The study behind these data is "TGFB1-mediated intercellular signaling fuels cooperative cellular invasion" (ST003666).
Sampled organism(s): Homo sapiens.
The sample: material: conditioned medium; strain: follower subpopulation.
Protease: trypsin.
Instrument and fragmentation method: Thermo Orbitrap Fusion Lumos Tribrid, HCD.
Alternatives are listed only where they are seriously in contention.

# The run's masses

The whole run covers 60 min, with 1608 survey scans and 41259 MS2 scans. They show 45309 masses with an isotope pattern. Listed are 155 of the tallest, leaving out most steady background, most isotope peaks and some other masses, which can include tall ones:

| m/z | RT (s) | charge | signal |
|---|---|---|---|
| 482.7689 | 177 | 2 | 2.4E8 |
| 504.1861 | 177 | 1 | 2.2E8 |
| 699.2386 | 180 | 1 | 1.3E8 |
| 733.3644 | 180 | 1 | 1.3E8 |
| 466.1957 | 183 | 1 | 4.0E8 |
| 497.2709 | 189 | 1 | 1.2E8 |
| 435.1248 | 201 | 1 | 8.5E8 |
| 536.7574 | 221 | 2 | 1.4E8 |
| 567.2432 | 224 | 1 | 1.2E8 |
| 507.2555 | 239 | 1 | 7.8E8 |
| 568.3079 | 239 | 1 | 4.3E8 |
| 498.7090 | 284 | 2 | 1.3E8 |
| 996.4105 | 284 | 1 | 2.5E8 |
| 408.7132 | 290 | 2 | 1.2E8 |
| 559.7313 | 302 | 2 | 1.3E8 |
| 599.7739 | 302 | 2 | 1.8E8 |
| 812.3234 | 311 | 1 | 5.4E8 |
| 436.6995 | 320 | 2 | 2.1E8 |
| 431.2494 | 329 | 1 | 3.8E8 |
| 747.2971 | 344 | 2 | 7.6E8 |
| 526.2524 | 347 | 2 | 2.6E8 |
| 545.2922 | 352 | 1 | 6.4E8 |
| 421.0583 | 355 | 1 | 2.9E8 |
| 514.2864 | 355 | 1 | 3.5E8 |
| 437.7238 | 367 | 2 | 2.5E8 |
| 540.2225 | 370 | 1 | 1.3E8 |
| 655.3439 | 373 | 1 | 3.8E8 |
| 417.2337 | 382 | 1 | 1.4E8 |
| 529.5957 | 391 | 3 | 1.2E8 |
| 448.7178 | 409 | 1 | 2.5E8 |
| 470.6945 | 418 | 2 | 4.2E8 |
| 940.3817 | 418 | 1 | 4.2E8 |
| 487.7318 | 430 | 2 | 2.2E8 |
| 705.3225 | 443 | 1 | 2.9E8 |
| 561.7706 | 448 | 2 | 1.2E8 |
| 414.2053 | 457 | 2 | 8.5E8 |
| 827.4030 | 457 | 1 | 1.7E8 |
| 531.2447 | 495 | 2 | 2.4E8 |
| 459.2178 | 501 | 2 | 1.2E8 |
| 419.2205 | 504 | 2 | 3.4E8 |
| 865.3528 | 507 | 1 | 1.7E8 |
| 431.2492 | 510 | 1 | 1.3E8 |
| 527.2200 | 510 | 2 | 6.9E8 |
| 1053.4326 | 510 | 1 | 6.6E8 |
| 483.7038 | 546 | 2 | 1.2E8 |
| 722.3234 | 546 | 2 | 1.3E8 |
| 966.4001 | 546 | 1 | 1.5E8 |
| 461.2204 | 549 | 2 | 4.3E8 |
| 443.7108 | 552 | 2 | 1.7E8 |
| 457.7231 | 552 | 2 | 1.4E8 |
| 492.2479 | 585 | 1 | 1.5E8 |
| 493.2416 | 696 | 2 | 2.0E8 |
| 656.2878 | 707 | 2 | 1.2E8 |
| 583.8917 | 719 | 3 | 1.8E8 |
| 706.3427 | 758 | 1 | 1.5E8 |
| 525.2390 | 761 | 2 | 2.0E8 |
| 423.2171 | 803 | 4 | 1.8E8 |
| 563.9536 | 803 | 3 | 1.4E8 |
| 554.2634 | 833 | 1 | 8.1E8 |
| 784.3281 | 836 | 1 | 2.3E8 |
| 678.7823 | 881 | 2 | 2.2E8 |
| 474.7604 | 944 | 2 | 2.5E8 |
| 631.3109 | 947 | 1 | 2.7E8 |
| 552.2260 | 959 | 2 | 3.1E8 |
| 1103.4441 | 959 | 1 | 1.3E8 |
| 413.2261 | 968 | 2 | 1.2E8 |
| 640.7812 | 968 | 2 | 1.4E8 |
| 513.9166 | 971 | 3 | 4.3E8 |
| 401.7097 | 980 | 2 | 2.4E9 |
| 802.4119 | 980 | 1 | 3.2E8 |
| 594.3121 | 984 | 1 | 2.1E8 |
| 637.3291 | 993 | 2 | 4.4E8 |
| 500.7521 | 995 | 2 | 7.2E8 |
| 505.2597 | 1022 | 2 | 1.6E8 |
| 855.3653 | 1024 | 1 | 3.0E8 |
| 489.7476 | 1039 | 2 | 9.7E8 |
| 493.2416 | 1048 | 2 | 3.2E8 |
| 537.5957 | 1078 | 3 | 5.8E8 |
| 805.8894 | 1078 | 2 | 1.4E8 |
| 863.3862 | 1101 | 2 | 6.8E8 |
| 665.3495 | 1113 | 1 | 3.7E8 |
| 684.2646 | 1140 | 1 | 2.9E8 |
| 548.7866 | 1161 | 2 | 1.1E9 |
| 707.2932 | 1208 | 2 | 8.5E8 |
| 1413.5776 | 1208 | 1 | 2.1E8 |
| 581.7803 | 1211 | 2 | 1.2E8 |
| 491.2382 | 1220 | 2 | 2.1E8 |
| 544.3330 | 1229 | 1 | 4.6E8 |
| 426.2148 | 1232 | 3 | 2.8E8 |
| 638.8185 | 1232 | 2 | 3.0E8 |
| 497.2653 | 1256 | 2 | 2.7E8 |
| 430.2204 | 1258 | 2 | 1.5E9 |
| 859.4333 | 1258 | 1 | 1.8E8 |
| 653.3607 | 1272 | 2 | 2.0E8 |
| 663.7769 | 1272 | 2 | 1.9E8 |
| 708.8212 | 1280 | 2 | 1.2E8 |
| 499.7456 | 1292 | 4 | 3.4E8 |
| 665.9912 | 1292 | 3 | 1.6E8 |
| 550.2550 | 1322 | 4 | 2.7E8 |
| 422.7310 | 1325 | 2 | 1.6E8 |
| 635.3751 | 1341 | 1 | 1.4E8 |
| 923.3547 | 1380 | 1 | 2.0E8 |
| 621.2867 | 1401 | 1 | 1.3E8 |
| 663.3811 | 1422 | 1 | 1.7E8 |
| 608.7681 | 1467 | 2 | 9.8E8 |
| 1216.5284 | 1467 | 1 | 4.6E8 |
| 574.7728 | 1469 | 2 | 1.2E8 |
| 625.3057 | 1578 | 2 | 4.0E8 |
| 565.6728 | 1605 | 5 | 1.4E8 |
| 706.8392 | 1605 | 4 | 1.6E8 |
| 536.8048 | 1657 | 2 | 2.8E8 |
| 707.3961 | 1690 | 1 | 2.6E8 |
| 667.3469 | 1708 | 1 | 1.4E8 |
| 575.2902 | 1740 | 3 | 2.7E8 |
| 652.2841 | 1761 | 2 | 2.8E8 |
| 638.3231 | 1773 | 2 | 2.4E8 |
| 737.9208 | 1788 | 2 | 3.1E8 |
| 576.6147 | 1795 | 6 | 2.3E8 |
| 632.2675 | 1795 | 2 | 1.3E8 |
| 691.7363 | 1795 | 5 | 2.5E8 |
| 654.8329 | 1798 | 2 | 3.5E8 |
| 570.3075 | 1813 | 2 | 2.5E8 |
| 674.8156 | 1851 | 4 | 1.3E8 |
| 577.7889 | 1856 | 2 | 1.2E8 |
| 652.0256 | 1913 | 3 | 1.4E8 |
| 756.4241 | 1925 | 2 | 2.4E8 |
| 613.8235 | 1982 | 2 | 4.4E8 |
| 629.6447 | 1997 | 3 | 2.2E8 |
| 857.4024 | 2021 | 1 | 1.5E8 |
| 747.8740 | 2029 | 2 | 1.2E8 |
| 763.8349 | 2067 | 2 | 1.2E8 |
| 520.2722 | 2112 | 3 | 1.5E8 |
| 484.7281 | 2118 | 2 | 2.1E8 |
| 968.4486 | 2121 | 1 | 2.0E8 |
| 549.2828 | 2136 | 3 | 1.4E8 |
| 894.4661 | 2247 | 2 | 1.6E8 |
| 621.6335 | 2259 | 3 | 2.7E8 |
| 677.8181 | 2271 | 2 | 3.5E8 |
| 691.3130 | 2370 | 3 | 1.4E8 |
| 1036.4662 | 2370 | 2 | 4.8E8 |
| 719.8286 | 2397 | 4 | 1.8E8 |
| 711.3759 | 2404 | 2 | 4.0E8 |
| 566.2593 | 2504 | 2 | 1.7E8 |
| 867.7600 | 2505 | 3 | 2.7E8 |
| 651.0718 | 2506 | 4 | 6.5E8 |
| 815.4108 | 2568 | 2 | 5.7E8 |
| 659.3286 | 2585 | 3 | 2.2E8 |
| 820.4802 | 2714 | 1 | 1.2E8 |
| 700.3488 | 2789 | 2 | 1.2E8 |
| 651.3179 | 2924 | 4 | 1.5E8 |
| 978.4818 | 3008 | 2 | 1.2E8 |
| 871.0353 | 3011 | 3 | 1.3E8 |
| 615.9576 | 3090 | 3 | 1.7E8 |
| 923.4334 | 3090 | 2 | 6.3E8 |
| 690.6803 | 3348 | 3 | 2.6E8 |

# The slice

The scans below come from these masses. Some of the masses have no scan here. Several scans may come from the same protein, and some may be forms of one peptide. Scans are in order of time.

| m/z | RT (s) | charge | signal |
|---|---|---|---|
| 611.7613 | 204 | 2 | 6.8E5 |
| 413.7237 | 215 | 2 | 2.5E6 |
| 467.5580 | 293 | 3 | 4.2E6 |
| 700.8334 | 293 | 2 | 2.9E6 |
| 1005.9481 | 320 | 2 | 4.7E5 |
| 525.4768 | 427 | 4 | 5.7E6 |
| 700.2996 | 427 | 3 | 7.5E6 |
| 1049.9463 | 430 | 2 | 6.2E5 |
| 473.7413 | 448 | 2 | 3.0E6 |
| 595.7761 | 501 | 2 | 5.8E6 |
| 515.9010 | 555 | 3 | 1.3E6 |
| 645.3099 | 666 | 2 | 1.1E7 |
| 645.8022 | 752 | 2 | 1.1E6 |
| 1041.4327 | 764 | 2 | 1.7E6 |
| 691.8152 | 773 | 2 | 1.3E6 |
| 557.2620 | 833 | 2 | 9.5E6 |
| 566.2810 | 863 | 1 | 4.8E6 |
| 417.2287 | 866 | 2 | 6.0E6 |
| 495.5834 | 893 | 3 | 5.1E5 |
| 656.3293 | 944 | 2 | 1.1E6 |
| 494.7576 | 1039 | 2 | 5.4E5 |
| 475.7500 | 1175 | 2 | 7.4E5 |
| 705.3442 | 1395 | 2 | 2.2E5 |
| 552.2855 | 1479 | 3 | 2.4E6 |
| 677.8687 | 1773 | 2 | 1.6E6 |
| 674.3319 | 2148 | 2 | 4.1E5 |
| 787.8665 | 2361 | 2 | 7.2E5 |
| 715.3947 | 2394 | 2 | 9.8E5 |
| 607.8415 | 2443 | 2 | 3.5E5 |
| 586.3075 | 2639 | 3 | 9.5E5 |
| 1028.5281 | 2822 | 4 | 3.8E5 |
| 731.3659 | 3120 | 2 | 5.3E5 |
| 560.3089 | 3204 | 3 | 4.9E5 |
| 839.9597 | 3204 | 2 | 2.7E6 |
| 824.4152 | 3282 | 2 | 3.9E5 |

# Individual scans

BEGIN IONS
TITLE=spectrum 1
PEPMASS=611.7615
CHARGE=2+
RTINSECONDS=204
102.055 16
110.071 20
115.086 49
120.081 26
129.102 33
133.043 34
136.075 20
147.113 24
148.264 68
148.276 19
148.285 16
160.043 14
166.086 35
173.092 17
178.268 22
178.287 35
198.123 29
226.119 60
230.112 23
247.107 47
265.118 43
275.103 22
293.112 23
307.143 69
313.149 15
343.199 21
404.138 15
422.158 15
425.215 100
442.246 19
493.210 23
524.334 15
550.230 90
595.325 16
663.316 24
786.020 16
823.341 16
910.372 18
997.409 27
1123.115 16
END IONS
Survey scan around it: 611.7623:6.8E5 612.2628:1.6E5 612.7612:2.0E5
Fragment annotation: 550.230 y5; 307.143 y2; 226.119 b2; 133.043 C(cam) immonium; 129.102 y1-H2O; 198.123 a2; 997.409 y9; 147.113 y1; 663.316 y6; 493.210 y4; 910.372 y8; 102.055 E immonium; 823.341 y7; 313.149 b3
Proposed peptide: PQSSC[Carbamidomethyl]LGGEC[Carbamidomethyl]K
Est. probability: 0.99
Source protein: Latent-transforming growth factor beta-binding protein 2 (LTBP2, Q14767)

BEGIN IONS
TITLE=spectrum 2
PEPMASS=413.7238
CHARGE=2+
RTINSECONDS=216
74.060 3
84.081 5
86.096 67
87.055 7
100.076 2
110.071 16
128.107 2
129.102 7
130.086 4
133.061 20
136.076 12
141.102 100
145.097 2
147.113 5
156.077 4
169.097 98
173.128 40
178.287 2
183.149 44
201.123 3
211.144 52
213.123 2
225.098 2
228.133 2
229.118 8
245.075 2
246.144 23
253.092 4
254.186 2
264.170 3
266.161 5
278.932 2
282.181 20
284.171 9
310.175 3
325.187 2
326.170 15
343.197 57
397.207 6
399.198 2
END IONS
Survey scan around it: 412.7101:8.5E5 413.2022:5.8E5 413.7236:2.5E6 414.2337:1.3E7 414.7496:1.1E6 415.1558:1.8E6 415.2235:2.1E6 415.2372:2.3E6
Fragment annotation: nothing assigned
Proposed peptide: none found

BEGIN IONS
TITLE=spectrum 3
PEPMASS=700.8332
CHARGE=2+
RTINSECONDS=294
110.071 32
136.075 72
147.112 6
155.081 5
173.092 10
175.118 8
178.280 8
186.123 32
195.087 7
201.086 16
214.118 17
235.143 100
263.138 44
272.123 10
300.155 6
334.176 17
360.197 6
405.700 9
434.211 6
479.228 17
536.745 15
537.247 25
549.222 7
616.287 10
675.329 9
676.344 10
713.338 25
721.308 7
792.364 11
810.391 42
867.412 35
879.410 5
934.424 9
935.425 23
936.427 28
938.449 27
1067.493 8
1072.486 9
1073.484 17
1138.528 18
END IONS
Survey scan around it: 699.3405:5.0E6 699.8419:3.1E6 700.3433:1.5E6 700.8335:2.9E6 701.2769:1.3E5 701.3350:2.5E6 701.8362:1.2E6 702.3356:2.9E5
Fragment annotation: 235.143 a2; 136.075 Y immonium; 263.138 b2; 810.391 y7; 867.412 y8; 110.071 H immonium; 938.449 y9; 713.338 y6; 1138.528 y11; 479.228 y4; 334.176 b3; 201.086 internal AE; 616.287 y5; 173.092 internal TA; 272.123 internal AEA; 405.700 y7^2; 1067.493 y10; 147.112 y1; 434.211 y8^2; 300.155 internal VAE; 155.081 internal GP
Proposed peptide: YVAEAGPPHC[Carbamidomethyl]TAK
Est. probability: 0.99
Source protein: Latent-transforming growth factor beta-binding protein 2 (LTBP2, Q14767)

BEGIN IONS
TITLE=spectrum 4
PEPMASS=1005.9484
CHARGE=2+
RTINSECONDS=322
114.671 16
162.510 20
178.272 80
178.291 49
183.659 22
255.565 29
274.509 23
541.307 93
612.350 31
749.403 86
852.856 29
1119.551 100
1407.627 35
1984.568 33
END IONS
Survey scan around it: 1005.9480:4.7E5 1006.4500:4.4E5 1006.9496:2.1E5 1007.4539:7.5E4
Fragment annotation: 1119.551 y11; 541.307 y5; 749.403 y7; 612.350 y6
Proposed peptide: GAGGQSM[Oxidation]SEAPTGDHAPAPTR
Est. probability: 0.60
Other possibilities: another sequence or form (prob. 0.40)
Source protein: Latent-transforming growth factor beta-binding protein 2 (LTBP2, Q14767), if the peptide is right

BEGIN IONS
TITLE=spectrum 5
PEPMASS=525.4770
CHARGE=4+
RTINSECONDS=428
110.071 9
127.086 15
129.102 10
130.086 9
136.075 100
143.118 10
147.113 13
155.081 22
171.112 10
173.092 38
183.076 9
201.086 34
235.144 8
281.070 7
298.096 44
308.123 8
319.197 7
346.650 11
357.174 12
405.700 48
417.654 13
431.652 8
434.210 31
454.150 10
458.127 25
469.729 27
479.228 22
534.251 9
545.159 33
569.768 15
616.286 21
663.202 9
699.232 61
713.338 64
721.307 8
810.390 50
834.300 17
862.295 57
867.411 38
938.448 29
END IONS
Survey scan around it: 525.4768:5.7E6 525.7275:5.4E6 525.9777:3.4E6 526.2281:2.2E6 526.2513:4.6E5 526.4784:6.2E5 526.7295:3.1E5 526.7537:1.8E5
Relative to scan 3, this peptide measures about 698.23 Da heavier. Shared peaks include that scan's y4, y5, y6, y7, y7^2, y8, y8^2 and y9.
Fragment annotation: 136.075 Y immonium; 713.338 y6; 699.232 b6; 862.295 b7; 810.390 y7; 405.700 y7^2; 298.096 b2; 867.411 y8; 173.092 internal TA; 201.086 internal AE; 545.159 b4; 434.210 y8^2; 938.448 y9; 469.729 y9^2; 458.127 b3; 155.081 internal PG; 479.228 y4; 616.286 y5; 834.300 a7; 569.768 y11^2; 127.086 internal PG-CO; 147.113 y1; 357.174 y6^2; 143.118 internal VA-CO; 129.102 y1-H2O; 171.112 internal VA; 183.076 internal AE-H2O; 534.251 y10^2; 130.086 y1-NH3; 110.071 H immonium; 431.652 b7^2; 319.197 y3
Proposed peptide: C[Carbamidomethyl]HC[Carbamidomethyl]SPGYVAEAGPPHC[Carbamidomethyl]TAK
Est. probability: 0.99
Source protein: Latent-transforming growth factor beta-binding protein 2 (LTBP2, Q14767)

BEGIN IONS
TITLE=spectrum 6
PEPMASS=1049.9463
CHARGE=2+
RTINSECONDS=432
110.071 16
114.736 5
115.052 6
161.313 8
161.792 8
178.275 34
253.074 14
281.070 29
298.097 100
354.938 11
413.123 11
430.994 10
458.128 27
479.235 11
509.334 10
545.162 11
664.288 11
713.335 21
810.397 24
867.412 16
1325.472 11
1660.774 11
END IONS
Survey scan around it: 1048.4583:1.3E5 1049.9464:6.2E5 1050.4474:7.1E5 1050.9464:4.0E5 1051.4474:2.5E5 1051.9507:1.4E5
The same neutral mass as scan 5, at another charge and at about the same time. The peaks in common include scan 5's b2, b3, b4, y4, y6, y7 and y8.
Fragment annotation: 298.097 b2; 458.128 b3; 810.397 y7; 713.335 y6; 110.071 H immonium; 867.412 y8; 664.288 internal PPHC[Carbamidomethyl]TA; 545.162 b4; 479.235 y4
Proposed peptide: C[Carbamidomethyl]HC[Carbamidomethyl]SPGYVAEAGPPHC[Carbamidomethyl]TAK
Est. probability: 0.90
Source protein: Latent-transforming growth factor beta-binding protein 2 (LTBP2, Q14767)

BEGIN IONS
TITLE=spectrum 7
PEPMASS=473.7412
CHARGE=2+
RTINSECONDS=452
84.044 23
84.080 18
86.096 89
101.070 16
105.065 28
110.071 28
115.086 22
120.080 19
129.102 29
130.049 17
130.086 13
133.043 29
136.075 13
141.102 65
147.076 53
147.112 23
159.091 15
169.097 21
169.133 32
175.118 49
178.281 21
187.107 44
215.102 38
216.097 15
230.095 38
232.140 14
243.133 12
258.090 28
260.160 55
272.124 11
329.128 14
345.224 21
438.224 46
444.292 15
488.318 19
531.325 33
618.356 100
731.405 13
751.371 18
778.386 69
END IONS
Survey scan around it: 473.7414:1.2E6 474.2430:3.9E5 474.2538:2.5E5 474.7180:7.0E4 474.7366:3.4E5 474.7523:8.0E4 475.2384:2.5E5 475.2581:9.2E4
Fragment annotation: 618.356 y6; 86.096 L/I immonium; 778.386 y7; 141.102 a2; 175.118 y1; 438.224 y8^2; 187.107 internal SV; 230.095 internal PC[Carbamidomethyl]-CO; 531.325 y5; 133.043 C(cam) immonium; 258.090 internal PC[Carbamidomethyl]; 169.097 b2; 345.224 y3; 444.292 y4; 232.140 y2; 329.128 b3
Proposed peptide: APC[Carbamidomethyl]SSVLGR
Est. probability: 0.99
Source protein: Latent-transforming growth factor beta-binding protein 2 (LTBP2, Q14767)

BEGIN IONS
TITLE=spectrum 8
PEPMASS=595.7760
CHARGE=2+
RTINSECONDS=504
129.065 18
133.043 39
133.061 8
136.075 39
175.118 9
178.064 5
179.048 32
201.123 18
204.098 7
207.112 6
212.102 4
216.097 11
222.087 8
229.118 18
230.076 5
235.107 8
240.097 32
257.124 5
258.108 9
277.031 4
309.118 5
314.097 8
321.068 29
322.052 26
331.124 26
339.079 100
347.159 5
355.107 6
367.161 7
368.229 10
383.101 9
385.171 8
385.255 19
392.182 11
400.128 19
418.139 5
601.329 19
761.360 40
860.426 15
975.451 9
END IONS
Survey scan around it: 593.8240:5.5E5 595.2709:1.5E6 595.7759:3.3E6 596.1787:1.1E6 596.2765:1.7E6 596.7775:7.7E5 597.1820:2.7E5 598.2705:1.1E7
Fragment annotation: 761.360 y6; 133.043 C(cam) immonium; 331.124 b3; 385.255 y3; 601.329 y5; 860.426 y7; 216.097 b2; 368.229 y3-NH3; 175.118 y1; 975.451 y8; 314.097 b3-NH3
Proposed peptide: TNDVC[Carbamidomethyl]SEPLR
Est. probability: 0.99
Source protein: Latent-transforming growth factor beta-binding protein 2 (LTBP2, Q14767)

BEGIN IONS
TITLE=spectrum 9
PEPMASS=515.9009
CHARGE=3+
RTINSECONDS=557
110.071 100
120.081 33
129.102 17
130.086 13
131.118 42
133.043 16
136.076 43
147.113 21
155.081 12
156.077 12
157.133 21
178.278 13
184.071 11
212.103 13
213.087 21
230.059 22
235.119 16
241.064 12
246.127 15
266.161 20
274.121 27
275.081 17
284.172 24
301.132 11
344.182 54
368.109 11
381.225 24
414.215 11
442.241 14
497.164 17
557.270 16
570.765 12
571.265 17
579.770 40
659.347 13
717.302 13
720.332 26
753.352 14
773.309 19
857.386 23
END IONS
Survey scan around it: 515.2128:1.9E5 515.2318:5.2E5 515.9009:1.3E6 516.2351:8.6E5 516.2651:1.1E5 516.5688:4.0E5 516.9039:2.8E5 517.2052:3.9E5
Fragment annotation: 110.071 H immonium; 136.076 Y immonium; 579.770 y10^2; 120.081 F immonium; 274.121 b2; 720.332 y6; 284.172 y2; 857.386 y7; 147.113 y1; 266.161 y2-H2O; 129.102 y1-H2O; 275.081 internal C[Carbamidomethyl]N; 133.043 C(cam) immonium; 557.270 y5; 246.127 a2; 442.241 y4; 212.103 internal NP; 130.086 y1-NH3; 717.302 internal PGFHYD; 570.765 y10-H2O^2; 155.081 internal PG; 301.132 internal HY
Proposed peptide: LC[Carbamidomethyl]NPGFHYDASHK
Est. probability: 0.99
Source protein: Latent-transforming growth factor beta-binding protein 2 (LTBP2, Q14767)

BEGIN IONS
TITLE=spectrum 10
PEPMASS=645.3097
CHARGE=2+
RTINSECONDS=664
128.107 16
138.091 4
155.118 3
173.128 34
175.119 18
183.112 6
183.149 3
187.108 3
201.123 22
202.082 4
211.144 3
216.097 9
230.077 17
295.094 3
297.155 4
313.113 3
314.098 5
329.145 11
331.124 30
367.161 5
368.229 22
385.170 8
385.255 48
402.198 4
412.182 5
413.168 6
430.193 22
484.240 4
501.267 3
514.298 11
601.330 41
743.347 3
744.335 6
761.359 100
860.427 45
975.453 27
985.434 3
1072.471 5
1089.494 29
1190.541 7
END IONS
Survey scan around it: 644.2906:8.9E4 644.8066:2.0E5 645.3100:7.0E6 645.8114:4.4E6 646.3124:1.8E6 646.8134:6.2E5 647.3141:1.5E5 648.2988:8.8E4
Against scan 8, the neutral mass is about 99.07 Da heavier. Recurring here: scan 8's y1, y3, y5, y6, y7 and y8. Shifted by that mass: scan 8's b3 to 430.193 (b4 here).
Fragment annotation: 761.359 y6; 385.255 y3; 860.427 y7; 601.330 y5; 173.128 a2; 331.124 internal TND; 1089.494 y9; 975.453 y8; 430.193 b4; 201.123 b2; 368.229 y3-NH3; 175.119 y1; 230.077 internal ND; 514.298 y4; 329.145 internal NDV; 216.097 internal TN; 1190.541 y10; 183.112 b2-H2O; 413.168 b4-NH3; 744.335 y6-NH3; 1072.471 y9-NH3; 412.182 b4-H2O; 402.198 a4; 297.155 b3-H2O; 202.082 internal ND-CO; 313.113 internal TND-H2O; 743.347 y6-H2O; 183.149 internal PL-CO; 211.144 internal PL
Proposed peptide: VTNDVC[Carbamidomethyl]SEPLR
Est. probability: 0.99
Source protein: Latent-transforming growth factor beta-binding protein 2 (LTBP2, Q14767)

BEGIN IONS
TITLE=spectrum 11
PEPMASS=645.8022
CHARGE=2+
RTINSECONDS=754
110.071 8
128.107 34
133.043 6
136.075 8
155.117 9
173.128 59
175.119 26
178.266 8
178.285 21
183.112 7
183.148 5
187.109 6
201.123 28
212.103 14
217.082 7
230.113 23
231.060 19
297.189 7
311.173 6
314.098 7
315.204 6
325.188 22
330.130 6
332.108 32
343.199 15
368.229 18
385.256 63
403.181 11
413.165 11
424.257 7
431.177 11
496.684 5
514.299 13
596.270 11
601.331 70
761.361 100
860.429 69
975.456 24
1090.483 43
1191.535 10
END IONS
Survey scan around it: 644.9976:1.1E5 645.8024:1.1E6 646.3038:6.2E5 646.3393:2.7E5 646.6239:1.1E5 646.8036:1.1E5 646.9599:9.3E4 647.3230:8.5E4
Relative to scan 10, this peptide measures about 0.98 Da heavier. Shared peaks include that scan's b2, y1, y3, y4, y5, y6, y7 and y8. Moved by the same mass: that scan's b4 to 431.177, y9 to 1090.483, y10 to 1191.535.
Fragment annotation: 761.361 y6; 601.331 y5; 860.429 y7; 385.256 y3; 173.128 a2; 1090.483 y9; 332.108 internal TN[Deamidated]D; 201.123 b2; 175.119 y1; 975.456 y8; 231.060 internal N[Deamidated]D; 368.229 y3-NH3; 514.299 y4; 431.177 b4; 403.181 a4; 413.165 b4-H2O; 596.270 y10^2; 1191.535 y10; 217.082 internal TN[Deamidated]; 314.098 internal TN[Deamidated]D-H2O; 183.112 b2-H2O; 330.130 internal N[Deamidated]DV; 133.043 C(cam) immonium
Proposed peptide: VTN[Deamidated]DVC[Carbamidomethyl]SEPLR
Est. probability: 0.99
Source protein: Latent-transforming growth factor beta-binding protein 2 (LTBP2, Q14767)

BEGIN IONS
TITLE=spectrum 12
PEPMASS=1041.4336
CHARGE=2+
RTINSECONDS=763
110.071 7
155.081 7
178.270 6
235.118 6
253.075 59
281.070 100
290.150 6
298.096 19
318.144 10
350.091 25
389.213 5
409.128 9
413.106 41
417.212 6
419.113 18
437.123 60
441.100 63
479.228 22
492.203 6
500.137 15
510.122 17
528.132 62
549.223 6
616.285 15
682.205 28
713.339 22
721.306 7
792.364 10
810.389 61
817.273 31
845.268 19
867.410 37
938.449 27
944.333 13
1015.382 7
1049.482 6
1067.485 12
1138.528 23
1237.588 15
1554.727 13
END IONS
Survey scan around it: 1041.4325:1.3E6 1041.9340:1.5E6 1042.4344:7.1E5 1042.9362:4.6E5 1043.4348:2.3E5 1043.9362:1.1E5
Against scan 6, this peptide measures about 17.03 Da lighter. Shared peaks include scan 6's y4, y6, y7 and y8. Shifted by that mass: that scan's b2 to 281.070, b3 to 441.100, b4 to 528.132.
Fragment annotation: 281.070 b2; 441.100 b3; 528.132 b4; 810.389 y7; 253.075 a2; 413.106 a3; 867.410 y8; 817.273 a7; 682.205 b6; 938.449 y9; 1138.528 y11; 713.339 y6; 479.228 y4; 845.268 b7; 298.096 internal HC[Carbamidomethyl]; 510.122 b4-H2O; 616.285 y5; 500.137 a4; 1237.588 y12; 944.333 b8; 1554.727 y15; 1067.485 y10; 318.144 internal PGY; 1015.382 b9; 110.071 H immonium; 155.081 internal PG; 492.203 internal PPHC[Carbamidomethyl]; 1049.482 y10-H2O; 417.212 internal PGYV; 235.118 internal PH
Proposed peptide: C[Pyro-carbamidomethyl]HC[Carbamidomethyl]SPGYVAEAGPPHC[Carbamidomethyl]TAK
Est. probability: 0.75
Other possibilities: another sequence or form (prob. 0.25)
Source protein: Latent-transforming growth factor beta-binding protein 2 (LTBP2, Q14767), if the peptide is right

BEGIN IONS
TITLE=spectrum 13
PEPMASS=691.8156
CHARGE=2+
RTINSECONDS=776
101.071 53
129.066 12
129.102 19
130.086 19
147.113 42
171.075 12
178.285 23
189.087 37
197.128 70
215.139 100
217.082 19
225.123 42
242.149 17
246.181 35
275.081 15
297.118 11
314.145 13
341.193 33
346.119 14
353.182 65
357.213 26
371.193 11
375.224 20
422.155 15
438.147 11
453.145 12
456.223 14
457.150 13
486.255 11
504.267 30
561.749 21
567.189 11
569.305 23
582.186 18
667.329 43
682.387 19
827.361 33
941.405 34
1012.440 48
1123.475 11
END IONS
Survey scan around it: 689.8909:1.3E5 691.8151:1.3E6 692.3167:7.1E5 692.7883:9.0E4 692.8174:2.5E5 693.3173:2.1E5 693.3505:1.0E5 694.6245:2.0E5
Fragment annotation: 215.139 a2; 353.182 b3-H2O; 101.071 Q immonium; 1012.440 y8; 667.329 y5; 225.123 b2-H2O; 147.113 y1; 246.181 y2; 941.405 y7; 827.361 y6; 504.267 y4; 357.213 y3-H2O; 561.749 y9-H2O^2; 375.224 y3; 130.086 y1-NH3; 129.102 y1-H2O; 582.186 internal C[Carbamidomethyl]YEE; 242.149 internal LQ; 422.155 internal YEE; 275.081 internal NC[Carbamidomethyl]; 346.119 internal ANC[Carbamidomethyl]; 314.145 internal QAN; 453.145 internal C[Carbamidomethyl]YE; 438.147 internal NC[Carbamidomethyl]Y; 371.193 b3; 486.255 y4-H2O; 1123.475 y9-NH3; 567.189 internal NC[Carbamidomethyl]YE
Proposed peptide: ELQANC[Carbamidomethyl]YEEVK
Est. probability: 0.99
Source protein: Cofilin-1 (CFL1, P23528)

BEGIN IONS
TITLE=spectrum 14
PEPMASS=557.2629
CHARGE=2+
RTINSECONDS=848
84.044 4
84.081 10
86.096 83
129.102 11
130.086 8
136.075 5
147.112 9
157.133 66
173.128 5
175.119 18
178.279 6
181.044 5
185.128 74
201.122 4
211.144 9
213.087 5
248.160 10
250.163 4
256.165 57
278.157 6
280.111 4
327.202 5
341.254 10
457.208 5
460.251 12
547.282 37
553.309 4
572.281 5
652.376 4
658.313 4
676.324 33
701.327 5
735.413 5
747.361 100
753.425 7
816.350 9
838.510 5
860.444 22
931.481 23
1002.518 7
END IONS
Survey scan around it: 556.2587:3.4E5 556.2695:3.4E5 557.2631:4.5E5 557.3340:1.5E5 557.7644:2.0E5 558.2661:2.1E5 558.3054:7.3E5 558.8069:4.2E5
Fragment annotation: 86.096 L/I immonium; 175.119 y1; 816.350 y6; 457.208 y7^2; 701.327 y5; 572.281 y4; 173.128 a2; 136.075 Y immonium; 201.122 b2; 84.044 E-H2O immonium
Proposed peptide: LSPDEYYAR
Est. probability: 0.85
Other possibilities: another sequence or form (prob. 0.15)
Source protein: Multifunctional procollagen lysine hydroxylase and glycosyltransferase LH3 (PLOD3, O60568)

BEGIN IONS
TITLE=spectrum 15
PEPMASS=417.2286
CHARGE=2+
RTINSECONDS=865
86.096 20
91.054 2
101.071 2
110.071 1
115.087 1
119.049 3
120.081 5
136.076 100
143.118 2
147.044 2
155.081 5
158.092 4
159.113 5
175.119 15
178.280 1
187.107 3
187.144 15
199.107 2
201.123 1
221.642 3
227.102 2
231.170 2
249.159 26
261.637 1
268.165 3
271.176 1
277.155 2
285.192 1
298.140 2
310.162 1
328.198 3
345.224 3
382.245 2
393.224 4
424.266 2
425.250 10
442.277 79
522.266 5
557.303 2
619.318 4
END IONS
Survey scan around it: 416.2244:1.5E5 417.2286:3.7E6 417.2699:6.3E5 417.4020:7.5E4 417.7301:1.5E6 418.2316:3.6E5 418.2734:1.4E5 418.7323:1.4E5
Fragment annotation: 136.076 Y immonium; 442.277 y4; 249.159 a2; 86.096 L/I immonium; 175.119 y1; 425.250 y4-NH3; 155.081 internal PG; 158.092 y1-NH3; 345.224 y3; 268.165 internal PGL; 221.642 y4^2; 328.198 y3-NH3; 277.155 b2; 557.303 y5; 424.266 y4-H2O; 271.176 y2-NH3
Proposed peptide: YLDPGLR
Est. probability: 0.90
Source protein: Multifunctional procollagen lysine hydroxylase and glycosyltransferase LH3 (PLOD3, O60568)

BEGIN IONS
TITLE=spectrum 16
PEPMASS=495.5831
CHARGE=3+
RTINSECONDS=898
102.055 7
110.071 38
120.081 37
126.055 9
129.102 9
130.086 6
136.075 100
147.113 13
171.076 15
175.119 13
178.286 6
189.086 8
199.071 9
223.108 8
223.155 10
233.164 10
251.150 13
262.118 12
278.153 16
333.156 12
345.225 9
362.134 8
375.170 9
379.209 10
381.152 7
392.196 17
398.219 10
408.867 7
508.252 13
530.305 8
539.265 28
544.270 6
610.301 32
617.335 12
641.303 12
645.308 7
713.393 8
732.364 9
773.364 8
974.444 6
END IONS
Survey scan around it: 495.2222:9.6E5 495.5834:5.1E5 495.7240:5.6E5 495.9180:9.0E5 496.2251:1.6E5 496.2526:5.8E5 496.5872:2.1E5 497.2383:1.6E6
Fragment annotation: 110.071 H immonium; 120.081 F immonium; 508.252 y4; 175.119 y1; 233.164 a2; 398.219 b3; 379.209 y3; 773.364 y6; 645.308 y5; 102.055 E immonium; 408.867 y10^3; 974.444 y8; 544.270 y9^2
Proposed peptide: FLHLSNQHEFGR
Est. probability: 0.99
Source protein: Multifunctional procollagen lysine hydroxylase and glycosyltransferase LH3 (PLOD3, O60568)

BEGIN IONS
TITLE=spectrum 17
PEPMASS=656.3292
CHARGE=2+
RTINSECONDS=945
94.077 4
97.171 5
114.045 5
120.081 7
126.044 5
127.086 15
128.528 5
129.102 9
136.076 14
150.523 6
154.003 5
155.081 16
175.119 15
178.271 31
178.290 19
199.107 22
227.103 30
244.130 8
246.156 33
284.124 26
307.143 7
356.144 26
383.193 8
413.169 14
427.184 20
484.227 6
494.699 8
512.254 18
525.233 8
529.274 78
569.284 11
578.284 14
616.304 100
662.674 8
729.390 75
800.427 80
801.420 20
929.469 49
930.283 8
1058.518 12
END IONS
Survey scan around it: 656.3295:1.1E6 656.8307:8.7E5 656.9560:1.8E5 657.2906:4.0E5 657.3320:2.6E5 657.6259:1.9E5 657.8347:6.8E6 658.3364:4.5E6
Fragment annotation: 616.304 y6; 800.427 y8; 529.274 y5; 729.390 y7; 929.469 y9; 246.156 y2; 227.103 internal PE; 284.124 internal GPE; 356.144 internal PEE; 199.107 internal PE-CO; 427.184 internal PEEA; 155.081 internal GP; 127.086 internal GP-CO; 175.119 y1; 413.169 internal GPEE; 578.284 y11^2; 1058.518 y10; 569.284 y11-H2O^2; 129.102 a2; 383.193 b4
Proposed peptide: VGPEEALSPGEAR
Est. probability: 0.99
Source protein: Multifunctional procollagen lysine hydroxylase and glycosyltransferase LH3 (PLOD3, O60568)

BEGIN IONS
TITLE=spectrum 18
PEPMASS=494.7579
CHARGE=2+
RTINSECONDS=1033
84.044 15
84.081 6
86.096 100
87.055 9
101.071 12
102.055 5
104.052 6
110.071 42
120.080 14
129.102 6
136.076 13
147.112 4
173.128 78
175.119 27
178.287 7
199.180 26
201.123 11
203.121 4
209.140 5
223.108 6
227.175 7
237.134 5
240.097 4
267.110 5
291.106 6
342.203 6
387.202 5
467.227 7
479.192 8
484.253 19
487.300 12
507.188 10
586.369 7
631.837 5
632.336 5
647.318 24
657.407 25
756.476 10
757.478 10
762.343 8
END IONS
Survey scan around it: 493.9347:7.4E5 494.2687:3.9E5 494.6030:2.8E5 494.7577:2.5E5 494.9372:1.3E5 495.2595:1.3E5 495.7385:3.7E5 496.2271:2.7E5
Fragment annotation: 86.096 L/I immonium; 175.119 y1; 199.180 a2; 647.318 y5; 484.253 y4; 136.076 Y immonium; 762.343 y6; 467.227 y4-NH3; 227.175 b2; 342.203 b3; 387.202 y3
Proposed peptide: LLDYPPDR
Est. probability: 0.99
Source protein: Multifunctional procollagen lysine hydroxylase and glycosyltransferase LH3 (PLOD3, O60568)

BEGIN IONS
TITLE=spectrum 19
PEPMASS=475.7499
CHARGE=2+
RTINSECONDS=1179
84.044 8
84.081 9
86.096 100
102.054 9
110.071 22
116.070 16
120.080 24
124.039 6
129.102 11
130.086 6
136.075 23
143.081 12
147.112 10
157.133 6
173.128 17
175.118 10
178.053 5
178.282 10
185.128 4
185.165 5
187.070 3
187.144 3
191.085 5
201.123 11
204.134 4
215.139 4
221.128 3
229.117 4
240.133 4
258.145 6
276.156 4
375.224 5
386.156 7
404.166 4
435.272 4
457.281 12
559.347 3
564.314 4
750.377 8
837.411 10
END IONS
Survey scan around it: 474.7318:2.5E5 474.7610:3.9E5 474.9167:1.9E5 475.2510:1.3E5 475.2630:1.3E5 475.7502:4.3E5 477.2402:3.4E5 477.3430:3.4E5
Fragment annotation: 86.096 L/I immonium; 120.080 F immonium; 173.128 a2; 201.123 b2; 175.118 y1; 837.411 y7; 102.054 E immonium; 84.044 E-H2O immonium; 750.377 y6; 258.145 b3; 564.314 y4; 435.272 y3; 240.133 b3-H2O; 187.070 internal GE
Proposed peptide: LSGEEIFR
Est. probability: 0.99
Source protein: Mannosyl-oligosaccharide 1,2-alpha-mannosidase IA (MAN1A1, P33908)

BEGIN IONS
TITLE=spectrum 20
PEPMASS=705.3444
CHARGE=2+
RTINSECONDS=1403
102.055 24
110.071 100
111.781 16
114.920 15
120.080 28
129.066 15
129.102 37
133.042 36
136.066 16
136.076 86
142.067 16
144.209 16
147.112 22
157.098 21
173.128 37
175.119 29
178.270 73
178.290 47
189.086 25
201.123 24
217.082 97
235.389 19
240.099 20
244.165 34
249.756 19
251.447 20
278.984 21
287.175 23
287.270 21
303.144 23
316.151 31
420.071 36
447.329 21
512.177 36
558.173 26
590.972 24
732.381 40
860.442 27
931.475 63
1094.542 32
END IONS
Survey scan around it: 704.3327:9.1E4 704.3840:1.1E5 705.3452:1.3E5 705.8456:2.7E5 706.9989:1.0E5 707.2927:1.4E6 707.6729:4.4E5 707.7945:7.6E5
Fragment annotation: 217.082 b2; 136.076 Y immonium; 931.475 y8; 732.381 y6; 133.042 C(cam) immonium; 1094.542 y9; 316.151 b3; 175.119 y1; 860.442 y7; 189.086 a2; 102.055 E immonium
Proposed peptide: SEVYAQLC[Carbamidomethyl]NVAR
Est. probability: 0.99
Source protein: Latent-transforming growth factor beta-binding protein 2 (LTBP2, Q14767)

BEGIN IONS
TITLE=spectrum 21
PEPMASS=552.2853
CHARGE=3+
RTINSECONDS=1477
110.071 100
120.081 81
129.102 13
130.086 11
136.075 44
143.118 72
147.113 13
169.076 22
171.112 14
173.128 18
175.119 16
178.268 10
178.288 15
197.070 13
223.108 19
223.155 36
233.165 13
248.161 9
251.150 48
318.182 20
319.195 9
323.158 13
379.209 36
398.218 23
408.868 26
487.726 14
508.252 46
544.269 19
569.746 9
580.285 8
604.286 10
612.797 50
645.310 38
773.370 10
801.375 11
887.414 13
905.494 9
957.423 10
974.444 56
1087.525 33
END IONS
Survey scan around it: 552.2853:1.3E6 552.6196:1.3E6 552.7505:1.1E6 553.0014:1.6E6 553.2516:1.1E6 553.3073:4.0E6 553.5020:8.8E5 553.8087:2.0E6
Relative to scan 16, the neutral mass is about 170.11 Da heavier. Recurring here: that scan's y1, y3, y4, y5, y6, y8 and y9^2.
Fragment annotation: 110.071 H immonium; 120.081 F immonium; 143.118 a2; 974.444 y8; 612.797 y10^2; 251.150 internal LH; 508.252 y4; 645.310 y5; 379.209 y3; 223.155 internal LH-CO; 1087.525 y9; 398.218 internal FLH; 318.182 b3; 544.269 y9^2; 175.119 y1; 487.726 y8^2; 171.112 b2; 323.158 y5^2; 887.414 y7; 604.286 y10-NH3^2; 773.370 y6; 957.423 y8-NH3
Proposed peptide: GIFLHLSNQHEFGR
Est. probability: 0.99
Source protein: Multifunctional procollagen lysine hydroxylase and glycosyltransferase LH3 (PLOD3, O60568)

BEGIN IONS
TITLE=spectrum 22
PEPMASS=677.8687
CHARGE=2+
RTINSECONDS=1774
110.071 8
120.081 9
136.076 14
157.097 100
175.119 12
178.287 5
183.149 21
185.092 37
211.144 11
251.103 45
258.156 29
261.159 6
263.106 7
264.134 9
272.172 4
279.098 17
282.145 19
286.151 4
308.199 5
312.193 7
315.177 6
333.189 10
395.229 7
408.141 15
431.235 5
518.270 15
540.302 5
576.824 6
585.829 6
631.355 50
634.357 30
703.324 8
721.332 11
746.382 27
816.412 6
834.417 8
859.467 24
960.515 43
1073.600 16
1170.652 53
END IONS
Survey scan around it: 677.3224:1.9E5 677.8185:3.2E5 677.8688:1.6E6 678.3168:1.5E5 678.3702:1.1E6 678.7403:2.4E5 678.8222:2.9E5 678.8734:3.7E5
Fragment annotation: 157.097 a2; 1170.652 y10; 631.355 y5; 960.515 y8; 185.092 b2; 634.357 y11^2; 746.382 y6; 859.467 y7; 183.149 internal PL-CO; 282.145 b3; 1073.600 y9; 518.270 y4; 175.119 y1; 211.144 internal PL; 264.134 b3-H2O; 395.229 b4; 312.193 internal PLT; 576.824 y10-H2O^2; 585.829 y10^2; 540.302 internal PLTLD; 431.235 y3; 308.199 internal PPL; 286.151 y2-NH3
Proposed peptide: SPPLTLDLSQQR
Est. probability: 0.99
Source protein: Latent-transforming growth factor beta-binding protein 2 (LTBP2, Q14767)

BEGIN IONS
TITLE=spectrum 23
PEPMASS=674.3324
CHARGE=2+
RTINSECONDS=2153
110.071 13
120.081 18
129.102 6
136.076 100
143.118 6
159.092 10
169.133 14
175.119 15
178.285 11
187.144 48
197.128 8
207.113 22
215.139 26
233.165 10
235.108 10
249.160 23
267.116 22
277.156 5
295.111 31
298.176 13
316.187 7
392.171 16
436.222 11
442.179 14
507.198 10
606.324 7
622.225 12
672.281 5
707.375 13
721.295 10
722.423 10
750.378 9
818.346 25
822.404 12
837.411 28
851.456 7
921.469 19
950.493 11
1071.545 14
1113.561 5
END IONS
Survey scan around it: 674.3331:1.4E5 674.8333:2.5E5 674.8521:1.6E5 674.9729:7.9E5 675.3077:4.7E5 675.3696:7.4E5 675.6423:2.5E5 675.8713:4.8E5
Compared with scan 19, the neutral mass is about 397.16 Da heavier. The peaks in common include that scan's y1, y6 and y7.
Fragment annotation: 136.076 Y immonium; 837.411 y7; 207.113 a2; 120.081 F immonium; 175.119 y1; 950.493 y8; 235.108 b2; 750.378 y6; 1113.561 y9
Proposed peptide: AYYLSGEEIFR
Est. probability: 0.90
Source protein: Mannosyl-oligosaccharide 1,2-alpha-mannosidase IA (MAN1A1, P33908)

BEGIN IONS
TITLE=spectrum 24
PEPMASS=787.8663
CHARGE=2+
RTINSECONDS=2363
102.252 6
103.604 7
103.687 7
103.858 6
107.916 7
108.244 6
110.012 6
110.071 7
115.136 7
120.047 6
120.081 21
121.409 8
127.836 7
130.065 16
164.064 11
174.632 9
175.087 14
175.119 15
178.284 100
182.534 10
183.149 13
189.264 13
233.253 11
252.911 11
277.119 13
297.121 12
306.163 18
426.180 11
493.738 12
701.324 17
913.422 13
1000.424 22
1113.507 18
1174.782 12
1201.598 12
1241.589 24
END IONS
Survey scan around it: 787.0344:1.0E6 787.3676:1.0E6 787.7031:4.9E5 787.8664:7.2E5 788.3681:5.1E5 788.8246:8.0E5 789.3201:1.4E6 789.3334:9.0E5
Fragment annotation: 1241.589 y11; 1000.424 y8; 120.081 F immonium; 1113.507 y9; 306.163 a2; 701.324 y5; 175.119 y1; 913.422 y7
Proposed peptide: FWGALSPDEYYAR
Est. probability: 0.99
Source protein: Multifunctional procollagen lysine hydroxylase and glycosyltransferase LH3 (PLOD3, O60568)

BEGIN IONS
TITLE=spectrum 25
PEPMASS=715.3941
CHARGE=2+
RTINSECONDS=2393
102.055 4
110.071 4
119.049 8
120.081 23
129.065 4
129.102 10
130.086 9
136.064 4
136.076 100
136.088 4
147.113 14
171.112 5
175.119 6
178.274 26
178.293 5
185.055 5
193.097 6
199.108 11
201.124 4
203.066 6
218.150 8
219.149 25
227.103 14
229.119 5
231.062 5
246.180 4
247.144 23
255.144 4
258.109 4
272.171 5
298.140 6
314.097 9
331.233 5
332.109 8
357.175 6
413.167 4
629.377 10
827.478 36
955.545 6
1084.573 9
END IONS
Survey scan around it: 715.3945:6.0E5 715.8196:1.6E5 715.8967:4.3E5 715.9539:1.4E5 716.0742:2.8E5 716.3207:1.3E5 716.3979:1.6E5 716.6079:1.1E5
Fragment annotation: 827.478 y7; 219.149 a2; 120.081 F immonium; 247.144 b2; 629.377 y5; 1084.573 y9; 357.175 internal VEQ; 955.545 y8; 175.119 y1; 272.171 y2; 102.055 E immonium; 255.144 y2-NH3
Proposed peptide: VFVEQPTPFLPR
Est. probability: 0.99
Source protein: Multifunctional procollagen lysine hydroxylase and glycosyltransferase LH3 (PLOD3, O60568)

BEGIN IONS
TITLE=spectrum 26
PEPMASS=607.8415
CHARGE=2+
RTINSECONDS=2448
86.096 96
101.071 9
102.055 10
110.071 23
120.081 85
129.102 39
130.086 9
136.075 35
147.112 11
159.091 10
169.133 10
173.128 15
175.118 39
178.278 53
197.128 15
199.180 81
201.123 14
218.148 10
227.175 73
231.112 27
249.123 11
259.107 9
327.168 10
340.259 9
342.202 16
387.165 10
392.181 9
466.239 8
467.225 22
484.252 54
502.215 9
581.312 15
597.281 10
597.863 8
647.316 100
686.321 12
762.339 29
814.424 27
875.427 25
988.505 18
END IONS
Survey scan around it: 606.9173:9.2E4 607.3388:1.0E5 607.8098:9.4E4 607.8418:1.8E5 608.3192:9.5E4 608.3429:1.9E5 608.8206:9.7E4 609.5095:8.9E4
Relative to scan 18, this peptide measures about 226.17 Da heavier. Shared peaks include scan 18's b2, y1, y4, y5 and y6.
Fragment annotation: 647.316 y5; 86.096 L/I immonium; 199.180 a2; 227.175 b2; 484.252 y4; 175.118 y1; 136.075 Y immonium; 762.339 y6; 875.427 y7; 467.225 y4-NH3; 988.505 y8; 342.202 internal LLD; 392.181 internal LDY; 340.259 b3; 466.239 y4-H2O
Proposed peptide: LLLLDYPPDR
Est. probability: 0.99
Source protein: Multifunctional procollagen lysine hydroxylase and glycosyltransferase LH3 (PLOD3, O60568)

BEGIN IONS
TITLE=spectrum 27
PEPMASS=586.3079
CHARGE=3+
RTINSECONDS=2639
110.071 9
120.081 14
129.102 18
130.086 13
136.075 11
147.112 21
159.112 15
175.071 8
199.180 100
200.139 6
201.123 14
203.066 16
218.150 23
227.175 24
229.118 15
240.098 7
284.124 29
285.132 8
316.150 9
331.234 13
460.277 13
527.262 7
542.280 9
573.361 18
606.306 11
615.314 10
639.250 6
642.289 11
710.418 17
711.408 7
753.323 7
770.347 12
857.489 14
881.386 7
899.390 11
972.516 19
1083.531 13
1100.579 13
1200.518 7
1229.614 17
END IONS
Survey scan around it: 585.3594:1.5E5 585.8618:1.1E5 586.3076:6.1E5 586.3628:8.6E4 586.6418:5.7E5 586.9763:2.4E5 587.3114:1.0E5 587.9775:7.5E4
Fragment annotation: 199.180 a2; 227.175 b2; 218.150 y2; 147.112 y1; 972.516 y8; 573.361 y5; 129.102 y1-H2O; 710.418 y6; 1229.614 y10; 203.066 internal DS; 229.118 internal LD; 857.489 y7; 201.123 y2-NH3; 120.081 F immonium; 1100.579 y9; 460.277 y4; 130.086 y1-NH3; 331.234 y3; 606.306 y10-H2O^2; 615.314 y10^2; 316.150 internal LDS; 542.280 y9-NH3^2; 110.071 H immonium; 175.071 internal DS-CO; 527.262 internal FHLE; 200.139 y2-H2O
Proposed peptide: LLDSVEQDFHLEIAK
Est. probability: 0.99
Source protein: Twinfilin-2 (TWF2, Q6IBS0)

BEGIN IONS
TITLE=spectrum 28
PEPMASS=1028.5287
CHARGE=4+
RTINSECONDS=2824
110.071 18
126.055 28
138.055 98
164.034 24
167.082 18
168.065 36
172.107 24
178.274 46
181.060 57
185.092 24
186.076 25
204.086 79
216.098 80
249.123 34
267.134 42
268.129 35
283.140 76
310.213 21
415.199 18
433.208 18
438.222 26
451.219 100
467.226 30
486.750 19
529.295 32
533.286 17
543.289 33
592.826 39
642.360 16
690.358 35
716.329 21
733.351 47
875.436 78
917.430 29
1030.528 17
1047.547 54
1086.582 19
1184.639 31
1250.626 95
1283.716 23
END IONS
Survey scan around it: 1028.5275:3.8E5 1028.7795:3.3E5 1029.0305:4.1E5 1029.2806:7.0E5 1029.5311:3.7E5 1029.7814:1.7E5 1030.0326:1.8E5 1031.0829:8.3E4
Fragment annotation: 283.140 y4^2; 690.358 b19^3; 110.071 H immonium; 415.199 b3
Proposed peptide: WVEM[Oxidation]HVKEAGLFGLVNNAGVAGIIGPTPWLTRDDFQR as its M+1 isotope
Est. probability: 0.50
Other possibilities: another sequence or form (prob. 0.50)

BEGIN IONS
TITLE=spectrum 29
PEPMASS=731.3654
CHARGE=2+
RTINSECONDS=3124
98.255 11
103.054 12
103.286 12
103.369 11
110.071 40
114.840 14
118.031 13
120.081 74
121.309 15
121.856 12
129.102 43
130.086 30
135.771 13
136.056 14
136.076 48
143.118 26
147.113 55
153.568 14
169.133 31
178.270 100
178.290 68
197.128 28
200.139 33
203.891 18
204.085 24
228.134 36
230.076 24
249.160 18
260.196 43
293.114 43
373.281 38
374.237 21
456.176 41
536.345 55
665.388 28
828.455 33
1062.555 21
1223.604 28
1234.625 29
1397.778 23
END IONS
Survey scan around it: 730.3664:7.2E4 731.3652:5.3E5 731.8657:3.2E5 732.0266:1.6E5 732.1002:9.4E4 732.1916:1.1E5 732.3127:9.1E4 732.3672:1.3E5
Fragment annotation: 120.081 F immonium; 147.113 y1; 536.345 y4; 136.076 Y immonium; 129.102 y1-H2O; 260.196 y2; 456.176 internal YEY; 373.281 y3; 228.134 b3; 828.455 y6; 200.139 a3; 130.086 y1-NH3; 665.388 y5; 1062.555 y8
Proposed peptide: GGLGDSFYEYLLK
Est. probability: 0.95
Source protein: Mannosyl-oligosaccharide 1,2-alpha-mannosidase IA (MAN1A1, P33908) (or a close relative)

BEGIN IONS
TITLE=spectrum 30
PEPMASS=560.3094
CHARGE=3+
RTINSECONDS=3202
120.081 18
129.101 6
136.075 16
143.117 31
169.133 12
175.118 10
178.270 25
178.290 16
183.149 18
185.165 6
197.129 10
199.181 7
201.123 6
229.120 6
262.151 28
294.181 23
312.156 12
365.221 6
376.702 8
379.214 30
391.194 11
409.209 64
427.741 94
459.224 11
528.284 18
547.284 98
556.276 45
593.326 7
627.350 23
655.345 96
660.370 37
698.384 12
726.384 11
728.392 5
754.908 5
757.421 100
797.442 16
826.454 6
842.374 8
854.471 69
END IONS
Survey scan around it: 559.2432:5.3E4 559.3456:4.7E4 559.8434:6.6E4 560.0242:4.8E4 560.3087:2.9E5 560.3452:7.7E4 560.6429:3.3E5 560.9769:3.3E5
Fragment annotation: 757.421 y7; 547.284 y5; 655.345 internal PPVDFV; 427.741 y8^2; 854.471 y8; 409.209 internal PPVD; 556.276 internal PPVDF; 660.370 y6; 143.117 a2; 379.214 y7^2; 262.151 y2; 294.181 internal PPV; 120.081 F immonium; 698.384 a7; 312.156 internal PVD; 169.133 internal PV-CO; 391.194 y3; 726.384 b7; 459.224 internal PVDF; 197.129 internal PV; 175.118 y1; 593.326 internal PPIGVE; 201.123 internal VE-CO; 229.120 internal VE; 365.221 b4; 754.908 y14^2
Proposed peptide: GLPPVDFVPPIGVESR
Est. probability: 0.99
Source protein: Mannosyl-oligosaccharide 1,2-alpha-mannosidase IA (MAN1A1, P33908)

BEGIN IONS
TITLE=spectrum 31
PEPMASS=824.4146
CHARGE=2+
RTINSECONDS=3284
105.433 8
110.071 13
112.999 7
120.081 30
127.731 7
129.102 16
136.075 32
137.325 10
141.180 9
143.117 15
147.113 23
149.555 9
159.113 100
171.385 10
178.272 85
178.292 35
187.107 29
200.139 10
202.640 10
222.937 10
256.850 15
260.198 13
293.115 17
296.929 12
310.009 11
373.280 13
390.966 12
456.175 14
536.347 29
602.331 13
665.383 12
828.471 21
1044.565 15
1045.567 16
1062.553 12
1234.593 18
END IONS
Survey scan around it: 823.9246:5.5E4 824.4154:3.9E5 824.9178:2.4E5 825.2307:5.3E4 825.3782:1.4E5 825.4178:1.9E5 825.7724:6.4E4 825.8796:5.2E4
Compared with scan 29, this peptide measures about 186.10 Da heavier. Recurring here: scan 29's y1, y2, y3, y4, y5 and y8.
Fragment annotation: 159.113 a2; 136.075 Y immonium; 120.081 F immonium; 187.107 b2; 536.347 y4; 147.113 y1; 1234.593 y10; 293.115 internal YE; 129.102 y1-H2O; 456.175 internal YEY; 373.280 y3; 260.198 y2; 665.383 y5; 1062.553 y8
Proposed peptide: SVGGLGDSFYEYLLK
Est. probability: 0.95
Source protein: Mannosyl-oligosaccharide 1,2-alpha-mannosidase IA (MAN1A1, P33908) (or a close relative)

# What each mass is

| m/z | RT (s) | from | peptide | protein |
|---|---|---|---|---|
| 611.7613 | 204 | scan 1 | PQSSC[Carbamidomethyl]LGGEC[Carbamidomethyl]K | LTBP2 |
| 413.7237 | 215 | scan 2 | unlabelled | - |
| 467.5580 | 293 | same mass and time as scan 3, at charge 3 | YVAEAGPPHC[Carbamidomethyl]TAK | LTBP2 |
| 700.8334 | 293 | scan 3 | YVAEAGPPHC[Carbamidomethyl]TAK | LTBP2 |
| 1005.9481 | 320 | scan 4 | GAGGQSM[Oxidation]SEAPTGDHAPAPTR (uncertain) | LTBP2, if the peptide is right |
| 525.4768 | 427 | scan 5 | C[Carbamidomethyl]HC[Carbamidomethyl]SPGYVAEAGPPHC[Carbamidomethyl]TAK | LTBP2 |
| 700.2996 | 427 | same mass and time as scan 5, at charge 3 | C[Carbamidomethyl]HC[Carbamidomethyl]SPGYVAEAGPPHC[Carbamidomethyl]TAK | LTBP2 |
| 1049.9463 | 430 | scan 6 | C[Carbamidomethyl]HC[Carbamidomethyl]SPGYVAEAGPPHC[Carbamidomethyl]TAK | LTBP2 |
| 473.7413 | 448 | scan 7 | APC[Carbamidomethyl]SSVLGR | LTBP2 |
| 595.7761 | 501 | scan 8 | TNDVC[Carbamidomethyl]SEPLR | LTBP2 |
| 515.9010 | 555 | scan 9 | LC[Carbamidomethyl]NPGFHYDASHK | LTBP2 |
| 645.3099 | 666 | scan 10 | VTNDVC[Carbamidomethyl]SEPLR | LTBP2 |
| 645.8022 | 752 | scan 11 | VTN[Deamidated]DVC[Carbamidomethyl]SEPLR | LTBP2 |
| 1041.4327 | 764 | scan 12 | C[Pyro-carbamidomethyl]HC[Carbamidomethyl]SPGYVAEAGPPHC[Carbamidomethyl]TAK (uncertain) | LTBP2, if the peptide is right |
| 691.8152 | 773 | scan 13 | ELQANC[Carbamidomethyl]YEEVK | CFL1 |
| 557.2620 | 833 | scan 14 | LSPDEYYAR | PLOD3 |
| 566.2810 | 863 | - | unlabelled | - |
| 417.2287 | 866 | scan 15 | YLDPGLR | PLOD3 |
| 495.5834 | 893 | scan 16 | FLHLSNQHEFGR | PLOD3 |
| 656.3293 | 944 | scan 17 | VGPEEALSPGEAR | PLOD3 |
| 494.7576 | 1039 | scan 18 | LLDYPPDR | PLOD3 |
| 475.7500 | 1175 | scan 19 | LSGEEIFR | MAN1A1 |
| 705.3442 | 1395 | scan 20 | SEVYAQLC[Carbamidomethyl]NVAR | LTBP2 |
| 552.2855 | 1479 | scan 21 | GIFLHLSNQHEFGR | PLOD3 |
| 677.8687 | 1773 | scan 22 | SPPLTLDLSQQR | LTBP2 |
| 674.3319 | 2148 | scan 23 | AYYLSGEEIFR | MAN1A1 |
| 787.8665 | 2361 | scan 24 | FWGALSPDEYYAR | PLOD3 |
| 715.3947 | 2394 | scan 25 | VFVEQPTPFLPR | PLOD3 |
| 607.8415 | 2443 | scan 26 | LLLLDYPPDR | PLOD3 |
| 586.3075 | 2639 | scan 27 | LLDSVEQDFHLEIAK | TWF2 |
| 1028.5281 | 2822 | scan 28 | WVEM[Oxidation]HVKEAGLFGLVNNAGVAGIIGPTPWLTRDDFQR as its M+1 isotope (uncertain) | - |
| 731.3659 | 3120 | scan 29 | GGLGDSFYEYLLK | MAN1A1 (or a close relative) |
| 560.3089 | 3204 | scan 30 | GLPPVDFVPPIGVESR | MAN1A1 |
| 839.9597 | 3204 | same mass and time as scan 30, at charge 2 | GLPPVDFVPPIGVESR | MAN1A1 |
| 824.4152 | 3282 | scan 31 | SVGGLGDSFYEYLLK | MAN1A1 (or a close relative) |

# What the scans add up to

- Scans 1, 3, 5, 6, 7, 8, 9, 10, 11, 20 and 22: 9 peptides of Latent-transforming growth factor beta-binding protein 2 (LTBP2, Q14767). These scans cover residues 1142-1152, 1421-1429, 1512-1524, 1554-1565, 1590-1600, 1629-1640 and 1802-1820 of its 1821 residues. Scans 4 and 12 may belong here too.
- Scans 14, 15, 16, 17, 18, 21, 24, 25 and 26: 9 peptides of Multifunctional procollagen lysine hydroxylase and glycosyltransferase LH3 (PLOD3, O60568). These scans cover residues 199-205, 302-313, 318-327, 360-372, 428-440 and 501-514 of its 738 residues.
- Scans 19, 23, 29, 30 and 31: 5 peptides of Mannosyl-oligosaccharide 1,2-alpha-mannosidase IA (MAN1A1, P33908). These scans cover residues 170-185, 292-302 and 407-421 of its 653 residues. 2 of the peptides could also come from a close relative.